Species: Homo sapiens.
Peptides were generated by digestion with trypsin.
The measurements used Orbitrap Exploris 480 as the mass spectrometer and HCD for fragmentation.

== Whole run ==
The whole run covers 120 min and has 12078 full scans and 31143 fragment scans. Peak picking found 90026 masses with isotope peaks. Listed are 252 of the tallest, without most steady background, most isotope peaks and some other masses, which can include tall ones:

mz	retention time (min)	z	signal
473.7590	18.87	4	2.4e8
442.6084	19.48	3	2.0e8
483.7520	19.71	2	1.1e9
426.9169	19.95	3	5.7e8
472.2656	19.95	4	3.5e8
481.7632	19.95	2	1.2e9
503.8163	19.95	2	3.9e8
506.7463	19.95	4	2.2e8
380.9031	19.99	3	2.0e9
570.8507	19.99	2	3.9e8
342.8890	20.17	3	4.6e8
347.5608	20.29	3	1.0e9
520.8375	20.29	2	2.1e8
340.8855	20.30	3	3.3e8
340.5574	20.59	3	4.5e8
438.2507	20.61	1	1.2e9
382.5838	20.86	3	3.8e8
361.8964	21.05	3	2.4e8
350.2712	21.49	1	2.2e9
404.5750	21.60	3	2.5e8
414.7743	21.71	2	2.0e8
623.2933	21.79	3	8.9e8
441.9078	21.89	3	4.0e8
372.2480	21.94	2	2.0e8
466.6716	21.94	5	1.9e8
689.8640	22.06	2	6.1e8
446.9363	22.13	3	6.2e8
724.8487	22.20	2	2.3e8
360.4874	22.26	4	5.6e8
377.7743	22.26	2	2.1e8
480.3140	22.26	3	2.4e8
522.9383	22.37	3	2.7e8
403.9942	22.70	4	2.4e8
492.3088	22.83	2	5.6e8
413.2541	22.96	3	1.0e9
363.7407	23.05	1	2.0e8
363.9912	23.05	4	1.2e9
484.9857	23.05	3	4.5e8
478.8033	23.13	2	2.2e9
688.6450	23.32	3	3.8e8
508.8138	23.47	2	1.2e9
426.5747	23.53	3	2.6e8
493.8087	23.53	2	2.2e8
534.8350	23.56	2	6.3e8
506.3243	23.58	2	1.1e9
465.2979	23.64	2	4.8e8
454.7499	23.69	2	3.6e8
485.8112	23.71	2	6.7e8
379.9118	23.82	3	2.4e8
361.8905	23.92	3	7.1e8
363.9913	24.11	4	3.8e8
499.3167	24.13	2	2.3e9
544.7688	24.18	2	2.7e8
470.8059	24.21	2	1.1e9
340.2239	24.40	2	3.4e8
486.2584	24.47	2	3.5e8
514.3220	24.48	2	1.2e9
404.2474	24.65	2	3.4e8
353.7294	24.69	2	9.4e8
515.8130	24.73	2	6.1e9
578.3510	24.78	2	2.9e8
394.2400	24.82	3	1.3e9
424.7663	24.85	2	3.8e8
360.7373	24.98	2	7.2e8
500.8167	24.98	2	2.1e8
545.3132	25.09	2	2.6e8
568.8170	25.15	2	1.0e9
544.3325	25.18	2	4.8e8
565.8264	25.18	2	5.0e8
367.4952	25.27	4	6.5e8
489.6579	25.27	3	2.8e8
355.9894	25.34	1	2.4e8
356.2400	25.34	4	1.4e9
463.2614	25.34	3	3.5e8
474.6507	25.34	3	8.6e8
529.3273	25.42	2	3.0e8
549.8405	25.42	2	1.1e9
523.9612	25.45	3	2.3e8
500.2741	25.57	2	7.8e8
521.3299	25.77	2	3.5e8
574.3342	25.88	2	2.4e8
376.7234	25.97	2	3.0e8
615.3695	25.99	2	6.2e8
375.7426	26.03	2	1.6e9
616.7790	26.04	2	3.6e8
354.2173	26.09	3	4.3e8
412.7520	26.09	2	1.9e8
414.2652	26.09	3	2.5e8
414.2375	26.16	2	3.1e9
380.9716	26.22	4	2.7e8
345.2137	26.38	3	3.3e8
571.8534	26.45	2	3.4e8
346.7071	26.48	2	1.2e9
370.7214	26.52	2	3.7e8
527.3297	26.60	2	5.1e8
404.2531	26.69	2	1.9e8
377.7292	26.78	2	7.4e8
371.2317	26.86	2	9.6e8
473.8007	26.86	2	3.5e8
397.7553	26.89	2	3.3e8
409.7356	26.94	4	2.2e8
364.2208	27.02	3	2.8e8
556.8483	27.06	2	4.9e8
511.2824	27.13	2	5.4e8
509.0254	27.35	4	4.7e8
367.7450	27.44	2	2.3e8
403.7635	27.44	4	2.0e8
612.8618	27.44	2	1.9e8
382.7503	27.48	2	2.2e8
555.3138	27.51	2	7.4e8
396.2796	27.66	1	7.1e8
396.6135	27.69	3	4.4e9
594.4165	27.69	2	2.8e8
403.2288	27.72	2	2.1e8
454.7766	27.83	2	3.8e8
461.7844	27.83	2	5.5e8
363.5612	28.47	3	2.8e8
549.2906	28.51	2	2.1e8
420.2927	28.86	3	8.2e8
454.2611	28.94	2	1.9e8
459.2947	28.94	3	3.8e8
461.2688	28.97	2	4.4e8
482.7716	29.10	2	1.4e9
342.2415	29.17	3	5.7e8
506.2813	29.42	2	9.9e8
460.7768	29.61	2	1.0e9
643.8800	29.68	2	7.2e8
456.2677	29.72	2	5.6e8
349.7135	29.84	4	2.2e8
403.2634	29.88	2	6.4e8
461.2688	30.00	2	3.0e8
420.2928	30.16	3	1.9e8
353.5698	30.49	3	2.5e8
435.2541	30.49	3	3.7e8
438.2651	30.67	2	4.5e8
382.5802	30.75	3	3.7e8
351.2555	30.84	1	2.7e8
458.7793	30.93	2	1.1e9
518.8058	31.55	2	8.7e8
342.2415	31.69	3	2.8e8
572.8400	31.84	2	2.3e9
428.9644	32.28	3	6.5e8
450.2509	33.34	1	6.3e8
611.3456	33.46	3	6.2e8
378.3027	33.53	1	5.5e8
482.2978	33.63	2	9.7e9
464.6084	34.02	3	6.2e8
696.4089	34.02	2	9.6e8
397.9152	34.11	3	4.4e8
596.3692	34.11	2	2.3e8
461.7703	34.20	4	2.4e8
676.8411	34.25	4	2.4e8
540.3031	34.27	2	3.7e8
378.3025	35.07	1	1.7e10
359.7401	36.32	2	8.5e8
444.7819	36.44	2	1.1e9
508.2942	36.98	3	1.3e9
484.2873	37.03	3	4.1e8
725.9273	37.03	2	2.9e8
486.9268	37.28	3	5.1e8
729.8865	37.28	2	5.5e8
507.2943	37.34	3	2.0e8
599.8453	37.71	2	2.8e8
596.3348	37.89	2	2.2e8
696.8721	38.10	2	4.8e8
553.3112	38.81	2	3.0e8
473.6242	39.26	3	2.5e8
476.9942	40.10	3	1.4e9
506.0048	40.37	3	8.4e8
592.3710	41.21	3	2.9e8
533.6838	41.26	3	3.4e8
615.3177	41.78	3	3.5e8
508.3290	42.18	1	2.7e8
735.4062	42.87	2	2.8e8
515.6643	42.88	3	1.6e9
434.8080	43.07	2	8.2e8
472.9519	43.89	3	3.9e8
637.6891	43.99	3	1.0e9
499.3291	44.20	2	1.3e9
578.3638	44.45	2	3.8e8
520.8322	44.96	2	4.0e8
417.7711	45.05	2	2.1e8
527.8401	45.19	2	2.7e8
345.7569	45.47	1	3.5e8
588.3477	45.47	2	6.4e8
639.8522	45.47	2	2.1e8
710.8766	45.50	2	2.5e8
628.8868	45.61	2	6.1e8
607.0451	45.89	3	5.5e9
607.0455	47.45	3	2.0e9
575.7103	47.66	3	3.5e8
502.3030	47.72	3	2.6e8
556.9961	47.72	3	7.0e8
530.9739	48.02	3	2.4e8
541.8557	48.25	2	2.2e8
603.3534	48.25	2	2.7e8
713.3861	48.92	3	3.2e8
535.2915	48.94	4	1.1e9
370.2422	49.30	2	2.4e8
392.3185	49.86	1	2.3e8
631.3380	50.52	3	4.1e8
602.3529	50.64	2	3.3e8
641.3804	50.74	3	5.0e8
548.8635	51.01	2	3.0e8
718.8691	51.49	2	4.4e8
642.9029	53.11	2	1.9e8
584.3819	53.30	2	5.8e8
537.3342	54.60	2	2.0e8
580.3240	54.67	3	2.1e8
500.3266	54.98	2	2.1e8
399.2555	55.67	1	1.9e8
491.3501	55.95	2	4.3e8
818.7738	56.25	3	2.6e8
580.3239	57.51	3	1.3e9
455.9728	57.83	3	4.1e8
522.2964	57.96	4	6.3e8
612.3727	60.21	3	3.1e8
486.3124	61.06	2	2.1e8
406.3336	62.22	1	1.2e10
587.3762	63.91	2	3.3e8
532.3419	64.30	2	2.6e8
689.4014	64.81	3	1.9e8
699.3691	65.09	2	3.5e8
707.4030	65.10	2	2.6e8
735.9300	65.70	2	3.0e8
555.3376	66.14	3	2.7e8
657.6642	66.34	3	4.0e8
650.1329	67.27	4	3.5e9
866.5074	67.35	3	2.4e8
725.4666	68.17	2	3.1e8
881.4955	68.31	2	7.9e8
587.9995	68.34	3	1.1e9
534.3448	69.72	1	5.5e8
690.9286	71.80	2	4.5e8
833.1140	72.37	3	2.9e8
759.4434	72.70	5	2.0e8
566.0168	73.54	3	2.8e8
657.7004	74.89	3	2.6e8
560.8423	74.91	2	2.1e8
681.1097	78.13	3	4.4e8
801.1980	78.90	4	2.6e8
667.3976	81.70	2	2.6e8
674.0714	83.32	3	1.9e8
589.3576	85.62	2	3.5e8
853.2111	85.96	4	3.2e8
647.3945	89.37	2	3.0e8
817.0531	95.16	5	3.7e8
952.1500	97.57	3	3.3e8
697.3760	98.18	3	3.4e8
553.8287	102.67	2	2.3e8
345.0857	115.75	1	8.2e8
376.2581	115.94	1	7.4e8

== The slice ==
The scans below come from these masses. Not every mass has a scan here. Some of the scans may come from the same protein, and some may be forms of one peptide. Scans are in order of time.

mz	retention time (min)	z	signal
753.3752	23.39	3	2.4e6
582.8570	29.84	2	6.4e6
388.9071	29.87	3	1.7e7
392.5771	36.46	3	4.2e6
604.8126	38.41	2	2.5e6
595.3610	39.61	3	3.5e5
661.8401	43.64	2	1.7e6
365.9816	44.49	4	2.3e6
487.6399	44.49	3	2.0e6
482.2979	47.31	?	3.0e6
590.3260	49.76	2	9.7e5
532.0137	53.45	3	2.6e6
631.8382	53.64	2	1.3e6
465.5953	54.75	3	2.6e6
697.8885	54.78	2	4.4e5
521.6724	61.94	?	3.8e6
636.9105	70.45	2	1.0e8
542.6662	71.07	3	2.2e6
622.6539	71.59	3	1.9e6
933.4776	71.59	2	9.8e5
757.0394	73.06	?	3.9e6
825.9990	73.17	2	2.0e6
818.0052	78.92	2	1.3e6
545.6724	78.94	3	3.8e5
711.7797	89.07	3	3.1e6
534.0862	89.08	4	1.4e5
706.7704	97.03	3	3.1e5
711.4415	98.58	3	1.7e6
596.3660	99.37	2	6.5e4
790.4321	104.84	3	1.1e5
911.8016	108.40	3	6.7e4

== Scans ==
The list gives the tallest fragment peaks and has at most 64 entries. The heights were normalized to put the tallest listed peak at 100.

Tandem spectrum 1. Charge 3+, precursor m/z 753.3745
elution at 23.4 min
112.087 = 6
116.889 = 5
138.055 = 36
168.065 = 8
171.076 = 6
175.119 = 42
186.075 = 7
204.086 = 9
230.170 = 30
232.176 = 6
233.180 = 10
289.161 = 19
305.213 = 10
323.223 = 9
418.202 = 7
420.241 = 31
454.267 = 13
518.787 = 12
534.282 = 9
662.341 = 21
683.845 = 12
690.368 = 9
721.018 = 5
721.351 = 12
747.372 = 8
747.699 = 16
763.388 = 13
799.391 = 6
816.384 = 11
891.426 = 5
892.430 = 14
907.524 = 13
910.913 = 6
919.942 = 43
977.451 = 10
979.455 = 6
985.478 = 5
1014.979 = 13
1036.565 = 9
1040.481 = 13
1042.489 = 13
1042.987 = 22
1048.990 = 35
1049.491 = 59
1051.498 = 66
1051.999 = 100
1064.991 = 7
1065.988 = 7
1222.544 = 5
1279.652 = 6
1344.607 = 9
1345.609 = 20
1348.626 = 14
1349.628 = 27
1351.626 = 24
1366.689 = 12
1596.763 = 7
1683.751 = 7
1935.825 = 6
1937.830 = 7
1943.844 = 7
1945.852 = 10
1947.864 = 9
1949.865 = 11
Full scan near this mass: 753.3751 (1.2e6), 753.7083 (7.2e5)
Ions assigned: y1 = 175.119, y2 = 289.161, y3 = 418.202, y5 = 907.524, y5^2+ = 454.267, y6 = 1036.565, y6^2+ = 518.787, y8 = 1279.652, y9 = 1366.689, y9^2+ = 683.845, y11 = 1596.763, y13^2+ = 891.426, y14^2+ = 919.942, b1 = 420.241, b3 = 534.282, b4 = 662.341, b5 = 763.388, b6 = 892.430, b7 = 979.455, b9 = 1222.544, b13^2+ = 985.478, parent-18^3+ = 747.372, parent-17^3+ = 747.699, imm(R-17) = 112.087, whole tag = 305.213
Leading candidate: [+304.2071]-DGGQTESNEEGK[+304.2071]ENR (confidence 99%)

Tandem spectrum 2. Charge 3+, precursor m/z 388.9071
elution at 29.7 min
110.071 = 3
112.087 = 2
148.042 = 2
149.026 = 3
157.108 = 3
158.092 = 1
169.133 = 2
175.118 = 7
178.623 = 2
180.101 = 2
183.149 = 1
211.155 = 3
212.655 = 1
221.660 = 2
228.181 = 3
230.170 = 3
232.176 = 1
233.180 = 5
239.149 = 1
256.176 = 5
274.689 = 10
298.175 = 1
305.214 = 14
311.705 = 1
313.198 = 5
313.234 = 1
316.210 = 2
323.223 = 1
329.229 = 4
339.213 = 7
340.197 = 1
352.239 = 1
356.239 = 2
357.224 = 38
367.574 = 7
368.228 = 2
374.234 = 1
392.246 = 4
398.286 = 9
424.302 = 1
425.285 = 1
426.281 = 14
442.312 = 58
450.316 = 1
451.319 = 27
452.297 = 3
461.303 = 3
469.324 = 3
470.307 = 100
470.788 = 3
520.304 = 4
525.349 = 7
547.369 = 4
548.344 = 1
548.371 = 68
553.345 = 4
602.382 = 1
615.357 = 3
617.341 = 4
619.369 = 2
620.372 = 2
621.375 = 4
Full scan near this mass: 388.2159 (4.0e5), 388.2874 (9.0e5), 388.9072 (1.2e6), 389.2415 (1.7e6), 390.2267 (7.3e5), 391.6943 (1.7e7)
Ions assigned: y1 = 451.319, y2 = 548.371, y2^2+ = 274.689, b2 = 256.176, b3 = 357.224, b4 = 470.307, b5 = 617.341, b2-17 = 239.149, b3-18 = 339.213, b3-17 = 340.197, b4-18 = 452.297, b5-64 = 553.345, a2 = 228.181, a3 = 329.229, a4 = 442.312, parent-64^3+ = 367.574, imm(R-17) = 112.087, whole tag = 305.214
Leading candidate: RVTIM[+15.9949]PK[+304.2071] (confidence 98%)

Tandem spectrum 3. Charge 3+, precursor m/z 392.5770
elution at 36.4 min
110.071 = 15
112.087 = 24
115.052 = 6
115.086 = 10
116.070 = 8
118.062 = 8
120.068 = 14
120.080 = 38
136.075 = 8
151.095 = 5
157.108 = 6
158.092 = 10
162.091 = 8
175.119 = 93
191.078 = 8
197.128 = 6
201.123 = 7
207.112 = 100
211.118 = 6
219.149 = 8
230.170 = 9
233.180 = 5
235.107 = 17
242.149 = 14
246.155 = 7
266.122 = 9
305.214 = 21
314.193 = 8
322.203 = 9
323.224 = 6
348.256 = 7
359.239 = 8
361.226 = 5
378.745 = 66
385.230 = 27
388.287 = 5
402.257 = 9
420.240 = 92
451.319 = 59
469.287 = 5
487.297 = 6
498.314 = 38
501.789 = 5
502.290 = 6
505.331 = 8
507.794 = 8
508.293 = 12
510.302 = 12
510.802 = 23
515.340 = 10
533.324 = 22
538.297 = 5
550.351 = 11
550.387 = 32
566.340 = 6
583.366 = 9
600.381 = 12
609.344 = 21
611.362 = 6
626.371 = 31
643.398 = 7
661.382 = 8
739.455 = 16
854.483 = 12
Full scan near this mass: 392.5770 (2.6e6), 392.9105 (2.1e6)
Ions assigned: y1 = 175.119, y3 = 402.257, y4 = 515.340, y5 = 643.398, y5^2+ = 322.203, y6^2+ = 378.745, b1 = 420.240, b2 = 533.324, b3 = 661.382, y1-18 = 157.108, y1-17 = 158.092, y2-17 = 314.193, y3-17 = 385.230, y4-17 = 498.314, y5-17 = 626.371, y6-17 = 739.455, a2 = 505.331, IQ internal = 242.149, QLAR internal = 469.287, imm(R-17) = 112.087, whole tag = 305.214
Leading candidate: [+304.2071]-DIQLARR (confidence 99%)

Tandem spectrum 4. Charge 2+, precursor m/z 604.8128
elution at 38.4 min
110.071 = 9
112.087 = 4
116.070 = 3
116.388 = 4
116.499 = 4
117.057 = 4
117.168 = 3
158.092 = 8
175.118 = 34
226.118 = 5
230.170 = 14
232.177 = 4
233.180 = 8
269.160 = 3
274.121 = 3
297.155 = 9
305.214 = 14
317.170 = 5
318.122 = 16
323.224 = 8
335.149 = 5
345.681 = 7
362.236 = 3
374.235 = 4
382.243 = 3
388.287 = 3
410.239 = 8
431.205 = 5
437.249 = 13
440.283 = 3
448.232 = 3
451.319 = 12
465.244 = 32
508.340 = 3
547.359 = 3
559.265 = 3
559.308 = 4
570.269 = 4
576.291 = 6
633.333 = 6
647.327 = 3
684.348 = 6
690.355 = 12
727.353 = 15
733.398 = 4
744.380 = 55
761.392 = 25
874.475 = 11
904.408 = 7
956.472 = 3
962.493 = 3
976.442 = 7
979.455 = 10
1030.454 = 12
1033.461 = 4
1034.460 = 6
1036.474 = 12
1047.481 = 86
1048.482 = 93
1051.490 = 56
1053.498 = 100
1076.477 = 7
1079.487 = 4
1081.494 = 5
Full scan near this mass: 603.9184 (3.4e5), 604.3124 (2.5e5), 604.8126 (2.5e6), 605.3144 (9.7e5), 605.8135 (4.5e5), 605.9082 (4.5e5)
Ions assigned: y1 = 175.118, y2 = 335.149, y3 = 448.232, y5 = 576.291, y6 = 647.327, y7 = 744.380, b1 = 465.244, b3 = 633.333, b4 = 690.355, b5 = 761.392, b6 = 874.475, y1-17 = 158.092, y2-17 = 318.122, y3-17 = 431.205, y5-17 = 559.265, y7-17 = 727.353, a1 = 437.249, a5 = 733.398, PAG internal = 226.118, PAGA internal = 297.155, PAGAL internal = 410.239, PAGALC[+57.0215] internal = 570.269, imm(R-17) = 112.087, whole tag = 305.214
Leading candidate: [+304.2071]-C[+57.0215]PAGALC[+57.0215]R (confidence 99%)

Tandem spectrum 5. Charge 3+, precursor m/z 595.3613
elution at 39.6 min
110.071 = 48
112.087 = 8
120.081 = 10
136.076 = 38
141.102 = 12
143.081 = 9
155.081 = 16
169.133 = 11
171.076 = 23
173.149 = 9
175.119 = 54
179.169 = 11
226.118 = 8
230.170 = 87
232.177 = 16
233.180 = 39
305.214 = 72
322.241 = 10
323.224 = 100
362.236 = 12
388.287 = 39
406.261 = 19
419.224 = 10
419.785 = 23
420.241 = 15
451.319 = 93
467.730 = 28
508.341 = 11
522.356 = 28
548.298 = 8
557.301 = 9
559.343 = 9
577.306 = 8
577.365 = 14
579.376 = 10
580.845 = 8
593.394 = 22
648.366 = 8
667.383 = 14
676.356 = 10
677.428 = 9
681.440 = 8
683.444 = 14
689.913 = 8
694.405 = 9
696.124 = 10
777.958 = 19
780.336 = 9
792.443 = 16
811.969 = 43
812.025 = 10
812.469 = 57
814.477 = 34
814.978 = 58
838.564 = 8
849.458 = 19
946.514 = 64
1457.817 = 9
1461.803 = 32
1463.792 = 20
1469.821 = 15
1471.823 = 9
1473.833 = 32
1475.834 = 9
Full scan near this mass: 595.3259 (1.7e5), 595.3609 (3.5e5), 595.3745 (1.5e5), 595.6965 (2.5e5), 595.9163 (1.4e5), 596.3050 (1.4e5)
Ions assigned: y1 = 451.319, y4 = 792.443, y5 = 849.458, y6 = 946.514, y7^2+ = 689.913, b1 = 406.261, b2 = 838.564, b2^2+ = 419.785, b7^2+ = 667.383, whole tag = 305.214
Leading candidate: [+304.2071]-TK[+304.2071]PGPEDK[+304.2071] (confidence 98%)

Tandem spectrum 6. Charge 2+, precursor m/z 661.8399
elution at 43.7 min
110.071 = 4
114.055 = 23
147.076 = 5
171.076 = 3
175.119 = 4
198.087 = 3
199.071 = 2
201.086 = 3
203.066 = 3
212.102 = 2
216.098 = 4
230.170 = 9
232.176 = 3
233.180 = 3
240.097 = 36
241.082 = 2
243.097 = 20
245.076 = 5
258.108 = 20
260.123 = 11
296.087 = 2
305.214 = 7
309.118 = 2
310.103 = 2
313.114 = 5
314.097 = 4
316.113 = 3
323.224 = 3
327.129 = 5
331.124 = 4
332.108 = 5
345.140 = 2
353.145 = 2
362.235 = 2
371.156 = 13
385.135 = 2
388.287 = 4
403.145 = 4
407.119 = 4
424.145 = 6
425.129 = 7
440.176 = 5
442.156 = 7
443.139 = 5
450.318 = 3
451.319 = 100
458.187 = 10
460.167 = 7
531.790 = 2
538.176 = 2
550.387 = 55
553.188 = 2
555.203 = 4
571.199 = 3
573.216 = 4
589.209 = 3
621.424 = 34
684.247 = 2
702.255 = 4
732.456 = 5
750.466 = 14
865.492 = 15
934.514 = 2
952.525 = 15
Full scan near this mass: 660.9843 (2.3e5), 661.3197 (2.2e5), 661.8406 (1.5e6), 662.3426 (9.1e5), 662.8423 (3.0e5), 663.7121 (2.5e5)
Ions assigned: y1 = 451.319, y2 = 550.387, y3 = 621.424, y4 = 750.466, y5 = 865.492, y6 = 952.525, b1 = 114.055, b2 = 243.097, b3 = 371.156, b4 = 458.187, b5 = 573.216, b6 = 702.255, y4-18 = 732.456, y6-18 = 934.514, y7-18^2+ = 531.790, b3-18 = 353.145, b4-18 = 440.176, b5-18 = 555.203, b6-18 = 684.247, QS-18 internal = 198.087, EA internal = 201.086, SD internal = 203.066, QS internal = 216.098, EQ-18 internal = 240.097, DE internal = 245.076, EQ internal = 258.108, QSD-18 internal = 313.114, SDE-18 internal = 314.097, DEA internal = 316.113, EQS-18 internal = 327.129, QSD internal = 331.124, SDE internal = 332.108, EQS internal = 345.140, SDEA internal = 403.145, EQSD internal = 460.167, whole tag = 305.214
Leading candidate: [+42.0106]-AEQSDEAVK[+304.2071] (confidence 99%)

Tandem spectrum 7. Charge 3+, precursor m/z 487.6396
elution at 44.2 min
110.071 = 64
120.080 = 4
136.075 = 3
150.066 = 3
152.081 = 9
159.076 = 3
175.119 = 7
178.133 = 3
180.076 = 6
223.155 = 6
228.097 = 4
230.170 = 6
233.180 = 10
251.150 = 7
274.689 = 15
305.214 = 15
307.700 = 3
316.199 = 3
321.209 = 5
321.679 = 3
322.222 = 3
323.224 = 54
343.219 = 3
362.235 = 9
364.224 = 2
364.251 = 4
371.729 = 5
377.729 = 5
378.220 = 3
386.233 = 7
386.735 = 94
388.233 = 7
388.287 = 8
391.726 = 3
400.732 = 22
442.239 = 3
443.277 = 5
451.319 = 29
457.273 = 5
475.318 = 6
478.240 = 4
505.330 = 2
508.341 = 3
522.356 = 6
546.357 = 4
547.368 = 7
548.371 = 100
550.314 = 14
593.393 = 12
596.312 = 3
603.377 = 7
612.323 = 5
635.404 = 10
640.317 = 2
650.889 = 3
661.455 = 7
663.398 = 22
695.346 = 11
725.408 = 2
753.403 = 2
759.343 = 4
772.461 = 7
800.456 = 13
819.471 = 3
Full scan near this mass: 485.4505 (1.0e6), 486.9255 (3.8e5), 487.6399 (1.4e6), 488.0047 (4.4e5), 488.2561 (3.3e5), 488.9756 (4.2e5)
Ions assigned: y1 = 451.319, y2 = 548.371, y2^2+ = 274.689, y3 = 661.455, b3 = 550.314, b4 = 663.398, b5 = 800.456, b5^2+ = 400.732, b6^2+ = 457.273, b5-18^2+ = 391.726, a1 = 364.251, a4 = 635.404, a5 = 772.461, AS internal = 159.076, LH-28 internal = 223.155, LH internal = 251.150, imm(H) = 110.071, whole tag = 305.214
Leading candidate: [+304.2071]-SASLHLPK[+304.2071] (confidence 98%)

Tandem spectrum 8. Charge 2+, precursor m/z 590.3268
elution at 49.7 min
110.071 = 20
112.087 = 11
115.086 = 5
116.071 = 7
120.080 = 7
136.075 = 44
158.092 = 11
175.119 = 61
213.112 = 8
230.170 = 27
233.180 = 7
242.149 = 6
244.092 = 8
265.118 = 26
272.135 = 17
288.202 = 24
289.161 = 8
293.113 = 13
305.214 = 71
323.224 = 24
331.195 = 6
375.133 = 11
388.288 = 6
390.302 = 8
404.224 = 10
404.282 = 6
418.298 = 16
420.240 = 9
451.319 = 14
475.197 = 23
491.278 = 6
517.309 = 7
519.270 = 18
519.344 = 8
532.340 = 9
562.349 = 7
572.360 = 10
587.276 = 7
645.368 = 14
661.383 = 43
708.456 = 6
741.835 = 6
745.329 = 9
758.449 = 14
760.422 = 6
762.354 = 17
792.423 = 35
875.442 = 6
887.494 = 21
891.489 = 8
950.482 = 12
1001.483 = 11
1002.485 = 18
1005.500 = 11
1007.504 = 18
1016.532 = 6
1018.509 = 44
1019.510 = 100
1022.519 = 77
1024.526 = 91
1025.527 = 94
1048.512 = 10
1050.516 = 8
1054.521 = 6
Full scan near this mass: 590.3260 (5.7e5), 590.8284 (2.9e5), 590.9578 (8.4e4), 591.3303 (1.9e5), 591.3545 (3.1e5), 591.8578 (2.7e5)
Ions assigned: y1 = 175.119, y2 = 289.161, y4 = 519.270, y6 = 762.354, b1 = 418.298, b2 = 532.340, b3 = 661.383, b4 = 792.423, b5 = 891.489, y1-17 = 158.092, y2-17 = 272.135, y6-17 = 745.329, a1 = 390.302, NEM internal = 375.133, imm(R-17) = 112.087, whole tag = 305.214
Leading candidate: [+304.2071]-INEMVNR (confidence 98%)

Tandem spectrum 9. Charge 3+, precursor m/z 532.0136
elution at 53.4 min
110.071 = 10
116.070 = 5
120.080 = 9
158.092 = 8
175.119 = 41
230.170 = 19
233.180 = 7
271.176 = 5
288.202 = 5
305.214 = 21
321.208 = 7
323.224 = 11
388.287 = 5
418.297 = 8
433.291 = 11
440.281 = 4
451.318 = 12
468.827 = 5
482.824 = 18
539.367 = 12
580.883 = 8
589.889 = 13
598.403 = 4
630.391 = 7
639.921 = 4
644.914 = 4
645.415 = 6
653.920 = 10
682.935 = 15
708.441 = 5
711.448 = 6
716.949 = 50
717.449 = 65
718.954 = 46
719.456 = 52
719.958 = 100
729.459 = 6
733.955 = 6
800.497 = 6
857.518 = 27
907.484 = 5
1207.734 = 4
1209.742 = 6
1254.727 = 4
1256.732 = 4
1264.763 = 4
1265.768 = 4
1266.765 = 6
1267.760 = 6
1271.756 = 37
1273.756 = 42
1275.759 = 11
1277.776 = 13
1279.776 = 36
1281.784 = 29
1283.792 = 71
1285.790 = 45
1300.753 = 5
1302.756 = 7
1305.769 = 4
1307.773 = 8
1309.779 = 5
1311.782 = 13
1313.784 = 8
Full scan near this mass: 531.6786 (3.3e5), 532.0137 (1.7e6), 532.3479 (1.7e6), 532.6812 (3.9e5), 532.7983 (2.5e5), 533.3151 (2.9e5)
Ions assigned: y1 = 175.119, y2 = 288.202, y5 = 630.391, y6 = 729.459, y7 = 800.497, y8 = 857.518, b3^2+ = 433.291, b4^2+ = 482.824, b5^2+ = 539.367, b6^2+ = 589.889, b7^2+ = 653.920, y1-17 = 158.092, y2-17 = 271.176, y6-18 = 711.448, b6-18^2+ = 580.883, b7-18^2+ = 644.914, whole tag = 305.214, b7-18^2+ iso1 = 645.415
Leading candidate: [+304.2071]-K[+304.2071]GAVITQIR (confidence 99%)

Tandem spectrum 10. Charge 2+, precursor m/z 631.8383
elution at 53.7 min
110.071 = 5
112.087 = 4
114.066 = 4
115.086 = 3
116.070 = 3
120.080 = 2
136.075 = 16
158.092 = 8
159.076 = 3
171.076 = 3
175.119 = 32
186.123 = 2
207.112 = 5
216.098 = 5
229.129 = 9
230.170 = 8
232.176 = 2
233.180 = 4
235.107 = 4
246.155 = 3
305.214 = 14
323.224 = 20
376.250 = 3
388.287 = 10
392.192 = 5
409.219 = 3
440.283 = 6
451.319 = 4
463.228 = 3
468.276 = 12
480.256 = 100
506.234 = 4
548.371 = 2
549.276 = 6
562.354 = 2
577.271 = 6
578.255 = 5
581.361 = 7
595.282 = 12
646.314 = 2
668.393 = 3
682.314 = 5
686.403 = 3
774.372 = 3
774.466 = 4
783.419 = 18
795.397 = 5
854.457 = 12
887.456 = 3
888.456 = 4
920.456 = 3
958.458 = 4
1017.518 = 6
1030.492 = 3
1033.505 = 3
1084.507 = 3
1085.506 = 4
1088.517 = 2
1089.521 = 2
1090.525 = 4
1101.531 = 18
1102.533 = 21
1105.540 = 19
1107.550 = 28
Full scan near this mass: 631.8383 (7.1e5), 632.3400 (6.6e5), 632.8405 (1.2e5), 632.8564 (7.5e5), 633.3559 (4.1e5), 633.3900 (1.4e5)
Ions assigned: y1 = 175.119, y2 = 246.155, y3 = 409.219, y4 = 480.256, y5 = 595.282, y6 = 682.314, y7 = 795.397, b1 = 468.276, b2 = 581.361, b3 = 668.393, b4 = 783.419, b5 = 854.457, b6 = 1017.518, y1-17 = 158.092, y2-17 = 229.129, y3-17 = 392.192, y4-17 = 463.228, y5-17 = 578.255, a1 = 440.283, AY-28 internal = 207.112, AY internal = 235.107, imm(R-17) = 112.087, imm(Y) = 136.075, whole tag = 305.214
Leading candidate: [+304.2071]-YLSN[+0.9840]AYAR (confidence 99%)

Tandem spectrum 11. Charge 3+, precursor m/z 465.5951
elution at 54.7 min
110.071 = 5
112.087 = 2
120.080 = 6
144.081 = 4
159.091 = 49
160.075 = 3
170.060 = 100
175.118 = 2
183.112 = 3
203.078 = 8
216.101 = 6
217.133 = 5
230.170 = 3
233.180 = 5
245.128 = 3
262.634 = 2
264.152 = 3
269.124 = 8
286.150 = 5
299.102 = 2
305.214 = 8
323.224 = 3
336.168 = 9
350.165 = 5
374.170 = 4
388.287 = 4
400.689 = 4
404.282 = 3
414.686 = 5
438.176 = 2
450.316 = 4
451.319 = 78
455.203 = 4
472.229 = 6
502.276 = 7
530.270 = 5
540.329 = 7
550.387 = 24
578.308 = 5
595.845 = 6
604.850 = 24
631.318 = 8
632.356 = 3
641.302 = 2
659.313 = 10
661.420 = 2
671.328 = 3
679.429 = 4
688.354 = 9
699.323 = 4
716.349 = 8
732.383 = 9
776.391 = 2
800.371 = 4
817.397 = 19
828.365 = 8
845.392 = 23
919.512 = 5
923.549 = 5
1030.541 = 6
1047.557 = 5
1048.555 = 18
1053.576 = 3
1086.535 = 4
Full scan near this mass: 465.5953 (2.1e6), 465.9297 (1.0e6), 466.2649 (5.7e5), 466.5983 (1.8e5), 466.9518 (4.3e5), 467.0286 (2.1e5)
Ions assigned: y1 = 451.319, y2 = 550.387, y3 = 679.429, y5 = 923.549, y6^2+ = 540.329, y7^2+ = 604.850, b3 = 472.229, b5 = 716.349, b6 = 845.392, y3-18 = 661.420, y7-18^2+ = 595.845, b3-17 = 455.203, b5-17 = 699.323, b5-17^2+ = 350.165, b6-17 = 828.365, b6-17^2+ = 414.686, a5 = 688.354, a6 = 817.397, PF-28 internal = 217.133, PF internal = 245.128, ER internal = 286.150, PFE internal = 374.170, ERPF internal = 530.270, imm(R-17) = 112.087, imm(F) = 120.080, imm(W) = 159.091, whole tag = 305.214
Leading candidate: WERPFEVK[+304.2071] (confidence 99%)

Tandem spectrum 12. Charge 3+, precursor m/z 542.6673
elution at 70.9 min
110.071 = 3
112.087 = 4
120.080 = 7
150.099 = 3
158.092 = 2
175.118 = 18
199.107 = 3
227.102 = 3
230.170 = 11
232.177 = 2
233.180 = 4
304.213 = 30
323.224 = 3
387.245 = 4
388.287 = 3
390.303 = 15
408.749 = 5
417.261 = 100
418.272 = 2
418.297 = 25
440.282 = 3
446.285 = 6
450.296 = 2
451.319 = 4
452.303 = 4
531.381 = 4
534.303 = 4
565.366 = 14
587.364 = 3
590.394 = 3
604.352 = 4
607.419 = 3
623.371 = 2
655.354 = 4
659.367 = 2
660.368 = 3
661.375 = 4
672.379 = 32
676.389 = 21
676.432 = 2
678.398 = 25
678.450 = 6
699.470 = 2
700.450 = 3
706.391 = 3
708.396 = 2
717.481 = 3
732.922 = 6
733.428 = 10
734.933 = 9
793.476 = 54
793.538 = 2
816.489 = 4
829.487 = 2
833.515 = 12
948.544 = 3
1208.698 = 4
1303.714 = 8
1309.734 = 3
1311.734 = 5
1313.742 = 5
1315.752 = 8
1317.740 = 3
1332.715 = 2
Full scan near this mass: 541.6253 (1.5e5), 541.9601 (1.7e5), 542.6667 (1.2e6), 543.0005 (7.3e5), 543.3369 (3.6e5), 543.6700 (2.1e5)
Ions assigned: y1 = 175.118, y2 = 607.419, y2^2+ = 304.213, y4 = 833.515, y4^2+ = 417.261, y5 = 948.544, y7 = 1208.698, b1 = 418.297, b2 = 565.366, b3 = 678.450, b4 = 793.476, y1-17 = 158.092, y2-17 = 590.394, y4-17 = 816.489, y4-17^2+ = 408.749, a1 = 390.303, PE-28 internal = 199.107, PE internal = 227.102, imm(R-17) = 112.087, imm(F) = 120.080
Leading candidate: [+304.2071]-IFLDPEK[+304.2071]R (confidence 98%)

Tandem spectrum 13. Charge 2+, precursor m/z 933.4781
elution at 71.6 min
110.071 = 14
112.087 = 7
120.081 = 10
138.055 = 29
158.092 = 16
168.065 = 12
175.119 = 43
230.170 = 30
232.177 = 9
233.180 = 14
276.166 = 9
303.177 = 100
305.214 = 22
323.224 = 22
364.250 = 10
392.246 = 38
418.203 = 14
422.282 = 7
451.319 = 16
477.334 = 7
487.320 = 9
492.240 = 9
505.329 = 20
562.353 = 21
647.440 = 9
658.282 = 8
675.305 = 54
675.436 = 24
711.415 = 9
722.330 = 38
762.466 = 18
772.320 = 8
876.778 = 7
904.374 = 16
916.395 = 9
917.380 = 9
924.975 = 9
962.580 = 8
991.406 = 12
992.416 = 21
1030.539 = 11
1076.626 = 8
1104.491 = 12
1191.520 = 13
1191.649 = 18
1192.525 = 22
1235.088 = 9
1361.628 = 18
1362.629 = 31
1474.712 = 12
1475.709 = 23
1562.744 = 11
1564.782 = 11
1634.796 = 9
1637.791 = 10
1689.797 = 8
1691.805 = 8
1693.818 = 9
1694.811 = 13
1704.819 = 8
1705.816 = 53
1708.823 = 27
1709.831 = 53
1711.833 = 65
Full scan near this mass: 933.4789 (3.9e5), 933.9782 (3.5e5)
Ions assigned: y1 = 175.119, y3 = 303.177, y4 = 418.203, y6 = 675.305, y9 = 904.374, y10 = 991.406, y11 = 1104.491, y12 = 1191.520, y14 = 1361.628, y15 = 1474.712, b1 = 392.246, b2 = 505.329, b3 = 562.353, b4 = 675.436, b5 = 762.466, b7 = 962.580, b9 = 1076.626, b10 = 1191.649, y1-17 = 158.092, y6-17 = 658.282, y7-18 = 772.320, b2-18 = 487.320, a1 = 364.250, a2 = 477.334, a4 = 647.440, imm(R-17) = 112.087, whole tag = 305.214
Leading candidate: [+304.2071]-SLGLSLSGGDQEDAGR (confidence 99%)

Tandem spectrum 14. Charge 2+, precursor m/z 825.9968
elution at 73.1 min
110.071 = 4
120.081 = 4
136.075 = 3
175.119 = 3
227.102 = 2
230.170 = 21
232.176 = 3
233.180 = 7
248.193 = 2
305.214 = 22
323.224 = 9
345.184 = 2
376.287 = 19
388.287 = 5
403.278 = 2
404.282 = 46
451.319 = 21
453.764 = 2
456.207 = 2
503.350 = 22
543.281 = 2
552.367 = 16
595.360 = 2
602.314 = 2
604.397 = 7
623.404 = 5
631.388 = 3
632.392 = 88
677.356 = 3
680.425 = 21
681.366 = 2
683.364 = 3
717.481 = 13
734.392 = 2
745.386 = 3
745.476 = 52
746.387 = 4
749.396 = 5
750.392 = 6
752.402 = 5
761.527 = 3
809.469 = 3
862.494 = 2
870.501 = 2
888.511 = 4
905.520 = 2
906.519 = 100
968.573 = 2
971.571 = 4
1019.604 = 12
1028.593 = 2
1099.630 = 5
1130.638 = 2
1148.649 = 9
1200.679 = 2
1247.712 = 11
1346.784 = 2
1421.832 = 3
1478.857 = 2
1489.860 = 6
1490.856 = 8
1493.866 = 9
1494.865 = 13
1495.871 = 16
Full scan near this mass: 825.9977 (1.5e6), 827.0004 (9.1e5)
Ions assigned: y1 = 451.319, y2 = 552.367, y3 = 623.404, y4 = 680.425, y5 = 809.469, y6 = 906.519, y6^2+ = 453.764, y7 = 1019.604, y8 = 1148.649, y9 = 1247.712, b1 = 404.282, b2 = 503.350, b3 = 632.392, b4 = 745.476, b6 = 971.571, b7 = 1028.593, b8 = 1099.630, b9 = 1200.679, y6-18 = 888.511, y8-18 = 1130.638, a1 = 376.287, a3 = 604.397, a4 = 717.481, PE internal = 227.102, PEGAT internal = 456.207, whole tag = 305.214
Leading candidate: [+304.2071]-VVEIPEGATK[+304.2071] (confidence 99%)

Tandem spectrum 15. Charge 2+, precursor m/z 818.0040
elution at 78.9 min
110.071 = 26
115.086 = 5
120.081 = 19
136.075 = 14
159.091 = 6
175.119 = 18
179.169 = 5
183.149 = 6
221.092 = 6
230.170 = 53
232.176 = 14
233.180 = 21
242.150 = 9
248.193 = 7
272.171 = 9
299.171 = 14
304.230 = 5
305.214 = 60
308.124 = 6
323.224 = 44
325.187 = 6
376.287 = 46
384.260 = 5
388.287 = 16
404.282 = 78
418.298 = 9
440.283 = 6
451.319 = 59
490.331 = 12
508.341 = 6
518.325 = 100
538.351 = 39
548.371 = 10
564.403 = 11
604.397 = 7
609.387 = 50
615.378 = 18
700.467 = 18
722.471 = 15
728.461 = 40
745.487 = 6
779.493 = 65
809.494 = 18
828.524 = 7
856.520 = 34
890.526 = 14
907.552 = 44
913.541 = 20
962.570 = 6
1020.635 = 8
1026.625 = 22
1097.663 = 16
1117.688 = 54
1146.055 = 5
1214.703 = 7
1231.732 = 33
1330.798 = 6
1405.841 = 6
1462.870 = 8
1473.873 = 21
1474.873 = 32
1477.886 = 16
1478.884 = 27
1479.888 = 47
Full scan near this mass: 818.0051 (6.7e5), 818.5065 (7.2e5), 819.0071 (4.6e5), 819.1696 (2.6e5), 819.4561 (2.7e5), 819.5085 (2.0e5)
Ions assigned: y1 = 451.319, y2 = 538.351, y3 = 609.387, y4 = 722.471, y5 = 779.493, y6 = 907.552, y7 = 1020.635, y8 = 1117.688, y9 = 1231.732, b1 = 404.282, b2 = 518.325, b3 = 615.378, b4 = 728.461, b5 = 856.520, b6 = 913.541, b7 = 1026.625, b8 = 1097.663, y6-17 = 890.526, y9-17 = 1214.703, a1 = 376.287, a2 = 490.331, a4 = 700.467, a5 = 828.524, parent-17^2+ = 809.494, IQ internal = 242.150, IQG internal = 299.171, NPI internal = 325.187, whole tag = 305.214
Leading candidate: [+304.2071]-VNPIQGLASK[+304.2071] (confidence 99%)

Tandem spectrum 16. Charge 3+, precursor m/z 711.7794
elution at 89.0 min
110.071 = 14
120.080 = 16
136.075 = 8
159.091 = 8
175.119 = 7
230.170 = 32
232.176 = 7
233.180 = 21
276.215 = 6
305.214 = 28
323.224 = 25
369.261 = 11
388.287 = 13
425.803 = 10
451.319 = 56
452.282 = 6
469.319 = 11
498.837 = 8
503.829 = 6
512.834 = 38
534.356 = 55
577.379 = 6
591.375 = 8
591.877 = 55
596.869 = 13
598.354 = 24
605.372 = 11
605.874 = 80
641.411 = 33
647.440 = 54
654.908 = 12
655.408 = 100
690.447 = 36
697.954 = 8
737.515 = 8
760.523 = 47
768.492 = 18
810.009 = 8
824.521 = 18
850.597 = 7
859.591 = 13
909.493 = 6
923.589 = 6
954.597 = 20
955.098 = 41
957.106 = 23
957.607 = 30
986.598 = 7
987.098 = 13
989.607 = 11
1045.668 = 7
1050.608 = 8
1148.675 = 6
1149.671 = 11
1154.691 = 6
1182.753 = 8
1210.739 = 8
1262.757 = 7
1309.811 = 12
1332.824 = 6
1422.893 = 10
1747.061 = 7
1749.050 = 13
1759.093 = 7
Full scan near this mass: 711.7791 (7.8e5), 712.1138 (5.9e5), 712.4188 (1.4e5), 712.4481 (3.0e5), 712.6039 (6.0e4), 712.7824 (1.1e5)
Ions assigned: y1 = 451.319, y2 = 598.354, y4 = 824.521, y5 = 923.589, b1 = 737.515, b1^2+ = 369.261, b2 = 850.597, b2^2+ = 425.803, b3^2+ = 469.319, b4^2+ = 512.834, b5 = 1210.739, b5^2+ = 605.874, b6 = 1309.811, b6^2+ = 655.408, b7 = 1422.893, b8^2+ = 768.492, y2-64 = 534.356, y3-64 = 647.440, y4-64 = 760.523, y5-64 = 859.591, y6-64 = 1045.668, y9-64 = 1332.824, b4-18^2+ = 503.829, b5-18^2+ = 596.869, a5 = 1182.753, parent-64^3+ = 690.447, imm(W) = 159.091, whole tag = 305.214
Leading candidate: [+304.2071]-K[+304.2071]LSSWVLLM[+15.9949]K[+304.2071] (confidence 99%)

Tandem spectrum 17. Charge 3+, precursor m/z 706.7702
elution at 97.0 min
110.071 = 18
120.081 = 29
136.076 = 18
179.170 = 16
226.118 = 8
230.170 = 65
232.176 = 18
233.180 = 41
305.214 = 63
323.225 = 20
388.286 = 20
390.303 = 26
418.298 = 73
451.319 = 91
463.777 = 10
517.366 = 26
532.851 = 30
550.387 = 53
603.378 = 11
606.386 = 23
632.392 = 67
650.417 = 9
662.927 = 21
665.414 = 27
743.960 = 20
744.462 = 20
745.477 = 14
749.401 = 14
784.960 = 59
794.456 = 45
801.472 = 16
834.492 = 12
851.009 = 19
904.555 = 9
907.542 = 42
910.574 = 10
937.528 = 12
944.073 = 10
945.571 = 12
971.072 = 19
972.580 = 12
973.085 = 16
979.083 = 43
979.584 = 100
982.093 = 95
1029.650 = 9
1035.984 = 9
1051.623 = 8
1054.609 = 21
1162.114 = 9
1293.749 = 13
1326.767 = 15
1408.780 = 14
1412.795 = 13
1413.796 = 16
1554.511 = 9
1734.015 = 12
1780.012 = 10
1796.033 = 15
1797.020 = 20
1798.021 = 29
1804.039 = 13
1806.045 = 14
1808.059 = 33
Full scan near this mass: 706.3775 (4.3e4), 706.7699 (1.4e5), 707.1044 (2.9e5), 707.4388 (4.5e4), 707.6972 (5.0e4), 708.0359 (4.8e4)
Ions assigned: y1 = 451.319, y2 = 550.387, y3 = 665.414, y4 = 794.456, y5 = 907.542, y6 = 1054.609, y7^2+ = 743.960, y8^2+ = 801.472, y9^2+ = 851.009, b1 = 418.298, b2 = 517.366, b3 = 632.392, b4^2+ = 532.851, b5^2+ = 606.386, b6^2+ = 662.927, b8^2+ = 784.960, b9^2+ = 834.492, a1 = 390.303, imm(F) = 120.081, whole tag = 305.214, y7^2+ iso1 = 744.462
Leading candidate: [+304.2071]-LVDK[+304.2071]FLEDVK[+304.2071] (confidence 99%)

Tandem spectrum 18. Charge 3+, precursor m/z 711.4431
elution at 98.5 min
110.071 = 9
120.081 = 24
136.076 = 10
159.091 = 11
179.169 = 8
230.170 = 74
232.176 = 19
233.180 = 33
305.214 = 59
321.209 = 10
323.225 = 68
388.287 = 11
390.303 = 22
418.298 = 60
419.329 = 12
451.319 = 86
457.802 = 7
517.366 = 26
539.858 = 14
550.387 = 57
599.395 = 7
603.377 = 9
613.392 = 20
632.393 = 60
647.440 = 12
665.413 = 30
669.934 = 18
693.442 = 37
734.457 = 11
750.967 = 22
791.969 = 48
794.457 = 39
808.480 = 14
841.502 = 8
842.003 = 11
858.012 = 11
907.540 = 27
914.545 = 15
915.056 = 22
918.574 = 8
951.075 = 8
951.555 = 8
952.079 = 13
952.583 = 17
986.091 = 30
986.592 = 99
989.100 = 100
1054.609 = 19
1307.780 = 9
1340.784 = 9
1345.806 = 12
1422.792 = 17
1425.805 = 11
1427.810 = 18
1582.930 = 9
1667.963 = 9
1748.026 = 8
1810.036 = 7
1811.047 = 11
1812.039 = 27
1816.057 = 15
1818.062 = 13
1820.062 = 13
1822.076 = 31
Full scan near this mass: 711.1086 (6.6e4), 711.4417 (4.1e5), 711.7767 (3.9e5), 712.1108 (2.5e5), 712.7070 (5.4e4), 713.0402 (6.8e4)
Ions assigned: no ion series assigned
Leading candidate: no reliable match

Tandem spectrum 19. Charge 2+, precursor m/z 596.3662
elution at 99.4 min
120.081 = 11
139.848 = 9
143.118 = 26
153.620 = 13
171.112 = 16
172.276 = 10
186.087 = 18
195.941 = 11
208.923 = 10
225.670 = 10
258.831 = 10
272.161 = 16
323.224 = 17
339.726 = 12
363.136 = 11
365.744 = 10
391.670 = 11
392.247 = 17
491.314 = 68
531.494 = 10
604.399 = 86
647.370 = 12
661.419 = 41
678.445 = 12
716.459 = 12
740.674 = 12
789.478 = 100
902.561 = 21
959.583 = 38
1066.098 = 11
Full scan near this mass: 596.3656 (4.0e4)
Ions assigned: b1 = 392.247, b2 = 491.314, b3 = 604.399, b4 = 661.419, b5 = 789.478, b6 = 902.561, b7 = 959.583, y3-18 = 272.161, LG-28 internal = 143.118, LG internal = 171.112, GQ internal = 186.087
Leading candidate: [+304.2071]-SVLGQLGIT (confidence 99%)

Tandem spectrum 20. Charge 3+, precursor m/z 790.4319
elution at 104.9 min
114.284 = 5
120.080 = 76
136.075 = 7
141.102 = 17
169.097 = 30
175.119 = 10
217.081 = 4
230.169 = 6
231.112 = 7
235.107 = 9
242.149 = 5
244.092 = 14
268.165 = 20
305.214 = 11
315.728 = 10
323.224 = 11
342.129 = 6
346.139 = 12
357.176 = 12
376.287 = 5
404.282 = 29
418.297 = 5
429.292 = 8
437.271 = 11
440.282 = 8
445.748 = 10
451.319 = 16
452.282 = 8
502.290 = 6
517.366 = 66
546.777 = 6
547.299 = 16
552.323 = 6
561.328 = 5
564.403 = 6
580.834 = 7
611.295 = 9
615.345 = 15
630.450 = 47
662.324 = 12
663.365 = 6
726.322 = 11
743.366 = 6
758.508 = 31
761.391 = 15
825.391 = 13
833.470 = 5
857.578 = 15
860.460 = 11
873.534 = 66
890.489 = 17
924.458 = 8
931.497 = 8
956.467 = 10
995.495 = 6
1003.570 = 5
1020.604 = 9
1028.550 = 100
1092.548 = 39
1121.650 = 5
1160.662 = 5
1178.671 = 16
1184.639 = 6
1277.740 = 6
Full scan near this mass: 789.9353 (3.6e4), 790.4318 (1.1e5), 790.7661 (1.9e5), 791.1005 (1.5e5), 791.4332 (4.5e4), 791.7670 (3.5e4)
Ions assigned: y1 = 175.119, y5 = 611.295, y6 = 726.322, y7 = 825.391, y8 = 924.458, y9 = 995.495, y10 = 1092.548, y10^2+ = 546.777, b1 = 404.282, b2 = 517.366, b3 = 630.450, b4 = 758.508, b5 = 873.534, b6 = 1020.604, b7 = 1121.650, b8 = 1178.671, b9 = 1277.740, y5-64 = 547.299, y6-64 = 662.324, y7-64 = 761.391, y8-64 = 860.460, y9-64 = 931.497, y10-64 = 1028.550, y12-64 = 1184.639, b6-17 = 1003.570, b8-18 = 1160.662, a1 = 376.287, PA-28 internal = 141.102, PA internal = 169.097, LQ internal = 242.149, QD internal = 244.092, VPA internal = 268.165, LQD internal = 357.176, imm(F) = 120.080, whole tag = 305.214
Leading candidate: [+304.2071]-VILQDFTGVPAVVDFAAM[+15.9949]R (confidence 99%)

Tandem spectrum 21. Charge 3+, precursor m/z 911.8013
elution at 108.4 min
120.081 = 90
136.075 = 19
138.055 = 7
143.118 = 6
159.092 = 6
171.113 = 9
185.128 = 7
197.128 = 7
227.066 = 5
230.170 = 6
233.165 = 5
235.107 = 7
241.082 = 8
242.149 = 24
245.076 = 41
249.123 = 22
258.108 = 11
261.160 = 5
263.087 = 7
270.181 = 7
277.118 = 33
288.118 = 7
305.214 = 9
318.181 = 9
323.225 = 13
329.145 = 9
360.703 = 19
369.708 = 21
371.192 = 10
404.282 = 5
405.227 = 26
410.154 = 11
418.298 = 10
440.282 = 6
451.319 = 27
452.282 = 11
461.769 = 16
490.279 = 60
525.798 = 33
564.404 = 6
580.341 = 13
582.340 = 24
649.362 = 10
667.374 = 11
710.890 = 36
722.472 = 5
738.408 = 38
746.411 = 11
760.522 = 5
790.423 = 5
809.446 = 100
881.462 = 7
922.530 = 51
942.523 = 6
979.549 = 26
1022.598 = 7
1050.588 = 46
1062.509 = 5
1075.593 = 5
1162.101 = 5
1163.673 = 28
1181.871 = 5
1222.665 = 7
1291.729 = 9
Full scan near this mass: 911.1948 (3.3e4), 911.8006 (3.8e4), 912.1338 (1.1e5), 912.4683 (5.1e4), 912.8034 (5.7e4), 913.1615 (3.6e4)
Ions assigned: y2 = 263.087, y3 = 410.154, b1 = 452.282, b2 = 580.341, b3 = 667.374, b4 = 738.408, b5 = 809.446, b6 = 922.530, b7 = 979.549, b8 = 1050.588, b9 = 1163.673, b10 = 1291.729, y2-18 = 245.076, b3-18 = 649.362, a8 = 1022.598, IG-28 internal = 143.118, IG internal = 171.113, AI internal = 185.128, LF-28 internal = 233.165, AY internal = 235.107, LQ internal = 242.149, FE-28 internal = 249.123, QE internal = 258.108, LF internal = 261.160, LVG internal = 270.181, FE internal = 277.118, EAS internal = 288.118, GLF internal = 318.181, QEA internal = 329.145, LQE internal = 371.192, imm(F) = 120.081, imm(Y) = 136.075, whole tag = 305.214
Leading candidate: [+304.2071]-FQSAAIGALQEASEAYLVGLFED (confidence 99%)

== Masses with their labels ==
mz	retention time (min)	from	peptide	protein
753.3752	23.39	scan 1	[+304.2071]-DGGQTESNEEGK[+304.2071]ENR	UBAP2L
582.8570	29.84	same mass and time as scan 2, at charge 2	RVTIM[+15.9949]PK[+304.2071]	H3-3A (or a close relative)
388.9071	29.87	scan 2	RVTIM[+15.9949]PK[+304.2071]	H3-3A (or a close relative)
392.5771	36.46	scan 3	[+304.2071]-DIQLARR	H3-3A (or a close relative)
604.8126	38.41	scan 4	[+304.2071]-C[+57.0215]PAGALC[+57.0215]R	FOLR2
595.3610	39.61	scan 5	[+304.2071]-TK[+304.2071]PGPEDK[+304.2071]	FOLR2
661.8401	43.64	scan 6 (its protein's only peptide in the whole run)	[+42.0106]-AEQSDEAVK[+304.2071]	CYB5A (rests on one peptide)
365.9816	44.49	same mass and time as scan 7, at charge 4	[+304.2071]-SASLHLPK[+304.2071]	SERPINA1
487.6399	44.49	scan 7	[+304.2071]-SASLHLPK[+304.2071]	SERPINA1
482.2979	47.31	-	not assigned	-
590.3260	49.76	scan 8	[+304.2071]-INEMVNR	NAGK
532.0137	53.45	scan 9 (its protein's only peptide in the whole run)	[+304.2071]-K[+304.2071]GAVITQIR	HDLBP (rests on one peptide)
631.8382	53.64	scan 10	[+304.2071]-YLSN[+0.9840]AYAR	CLIC1
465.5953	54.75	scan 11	WERPFEVK[+304.2071]	SERPINA1
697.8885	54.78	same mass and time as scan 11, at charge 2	WERPFEVK[+304.2071]	SERPINA1
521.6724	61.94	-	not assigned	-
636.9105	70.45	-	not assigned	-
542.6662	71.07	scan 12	[+304.2071]-IFLDPEK[+304.2071]R	PLOD1
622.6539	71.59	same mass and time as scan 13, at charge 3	[+304.2071]-SLGLSLSGGDQEDAGR	NAGK
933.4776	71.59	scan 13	[+304.2071]-SLGLSLSGGDQEDAGR	NAGK
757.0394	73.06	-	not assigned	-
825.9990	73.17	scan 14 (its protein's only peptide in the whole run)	[+304.2071]-VVEIPEGATK[+304.2071]	THSD4 (rests on one peptide)
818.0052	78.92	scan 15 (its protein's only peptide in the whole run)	[+304.2071]-VNPIQGLASK[+304.2071]	COX4I1 (rests on one peptide)
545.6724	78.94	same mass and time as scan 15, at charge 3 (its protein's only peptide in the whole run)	[+304.2071]-VNPIQGLASK[+304.2071]	COX4I1 (rests on one peptide)
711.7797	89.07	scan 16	[+304.2071]-K[+304.2071]LSSWVLLM[+15.9949]K[+304.2071]	SERPINA1
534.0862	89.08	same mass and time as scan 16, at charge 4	[+304.2071]-K[+304.2071]LSSWVLLM[+15.9949]K[+304.2071]	SERPINA1
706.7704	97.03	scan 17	[+304.2071]-LVDK[+304.2071]FLEDVK[+304.2071]	SERPINA1
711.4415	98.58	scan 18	not assigned	-
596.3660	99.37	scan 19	[+304.2071]-SVLGQLGIT	SERPINA1
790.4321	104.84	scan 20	[+304.2071]-VILQDFTGVPAVVDFAAM[+15.9949]R	ACO1
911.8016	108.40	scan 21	[+304.2071]-FQSAAIGALQEASEAYLVGLFED	H3-3A

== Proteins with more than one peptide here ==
- Scans 2, 3 and 21: 3 peptides of Histone H3.3 (H3-3A, P84243). These scans cover residues 85-107 and 117-130 of its 136 residues. 2 of the peptides could also come from a close relative.
- Scans 4 and 5: 2 peptides of Folate receptor beta (FOLR2, P14207). These scans cover residues 39-46 and 163-170 of its 255 residues.
- Scans 7, 11, 16, 17 and 19: 5 peptides of Alpha-1-antitrypsin (SERPINA1, P01009). These scans cover residues 150-159, 218-225, 258-267, 307-314 and 325-333 of its 418 residues.
- Scans 8 and 13: 2 peptides of N-acetyl-D-glucosamine kinase (NAGK, Q9UJ70). These scans cover residues 49-55 and 70-85 of its 344 residues.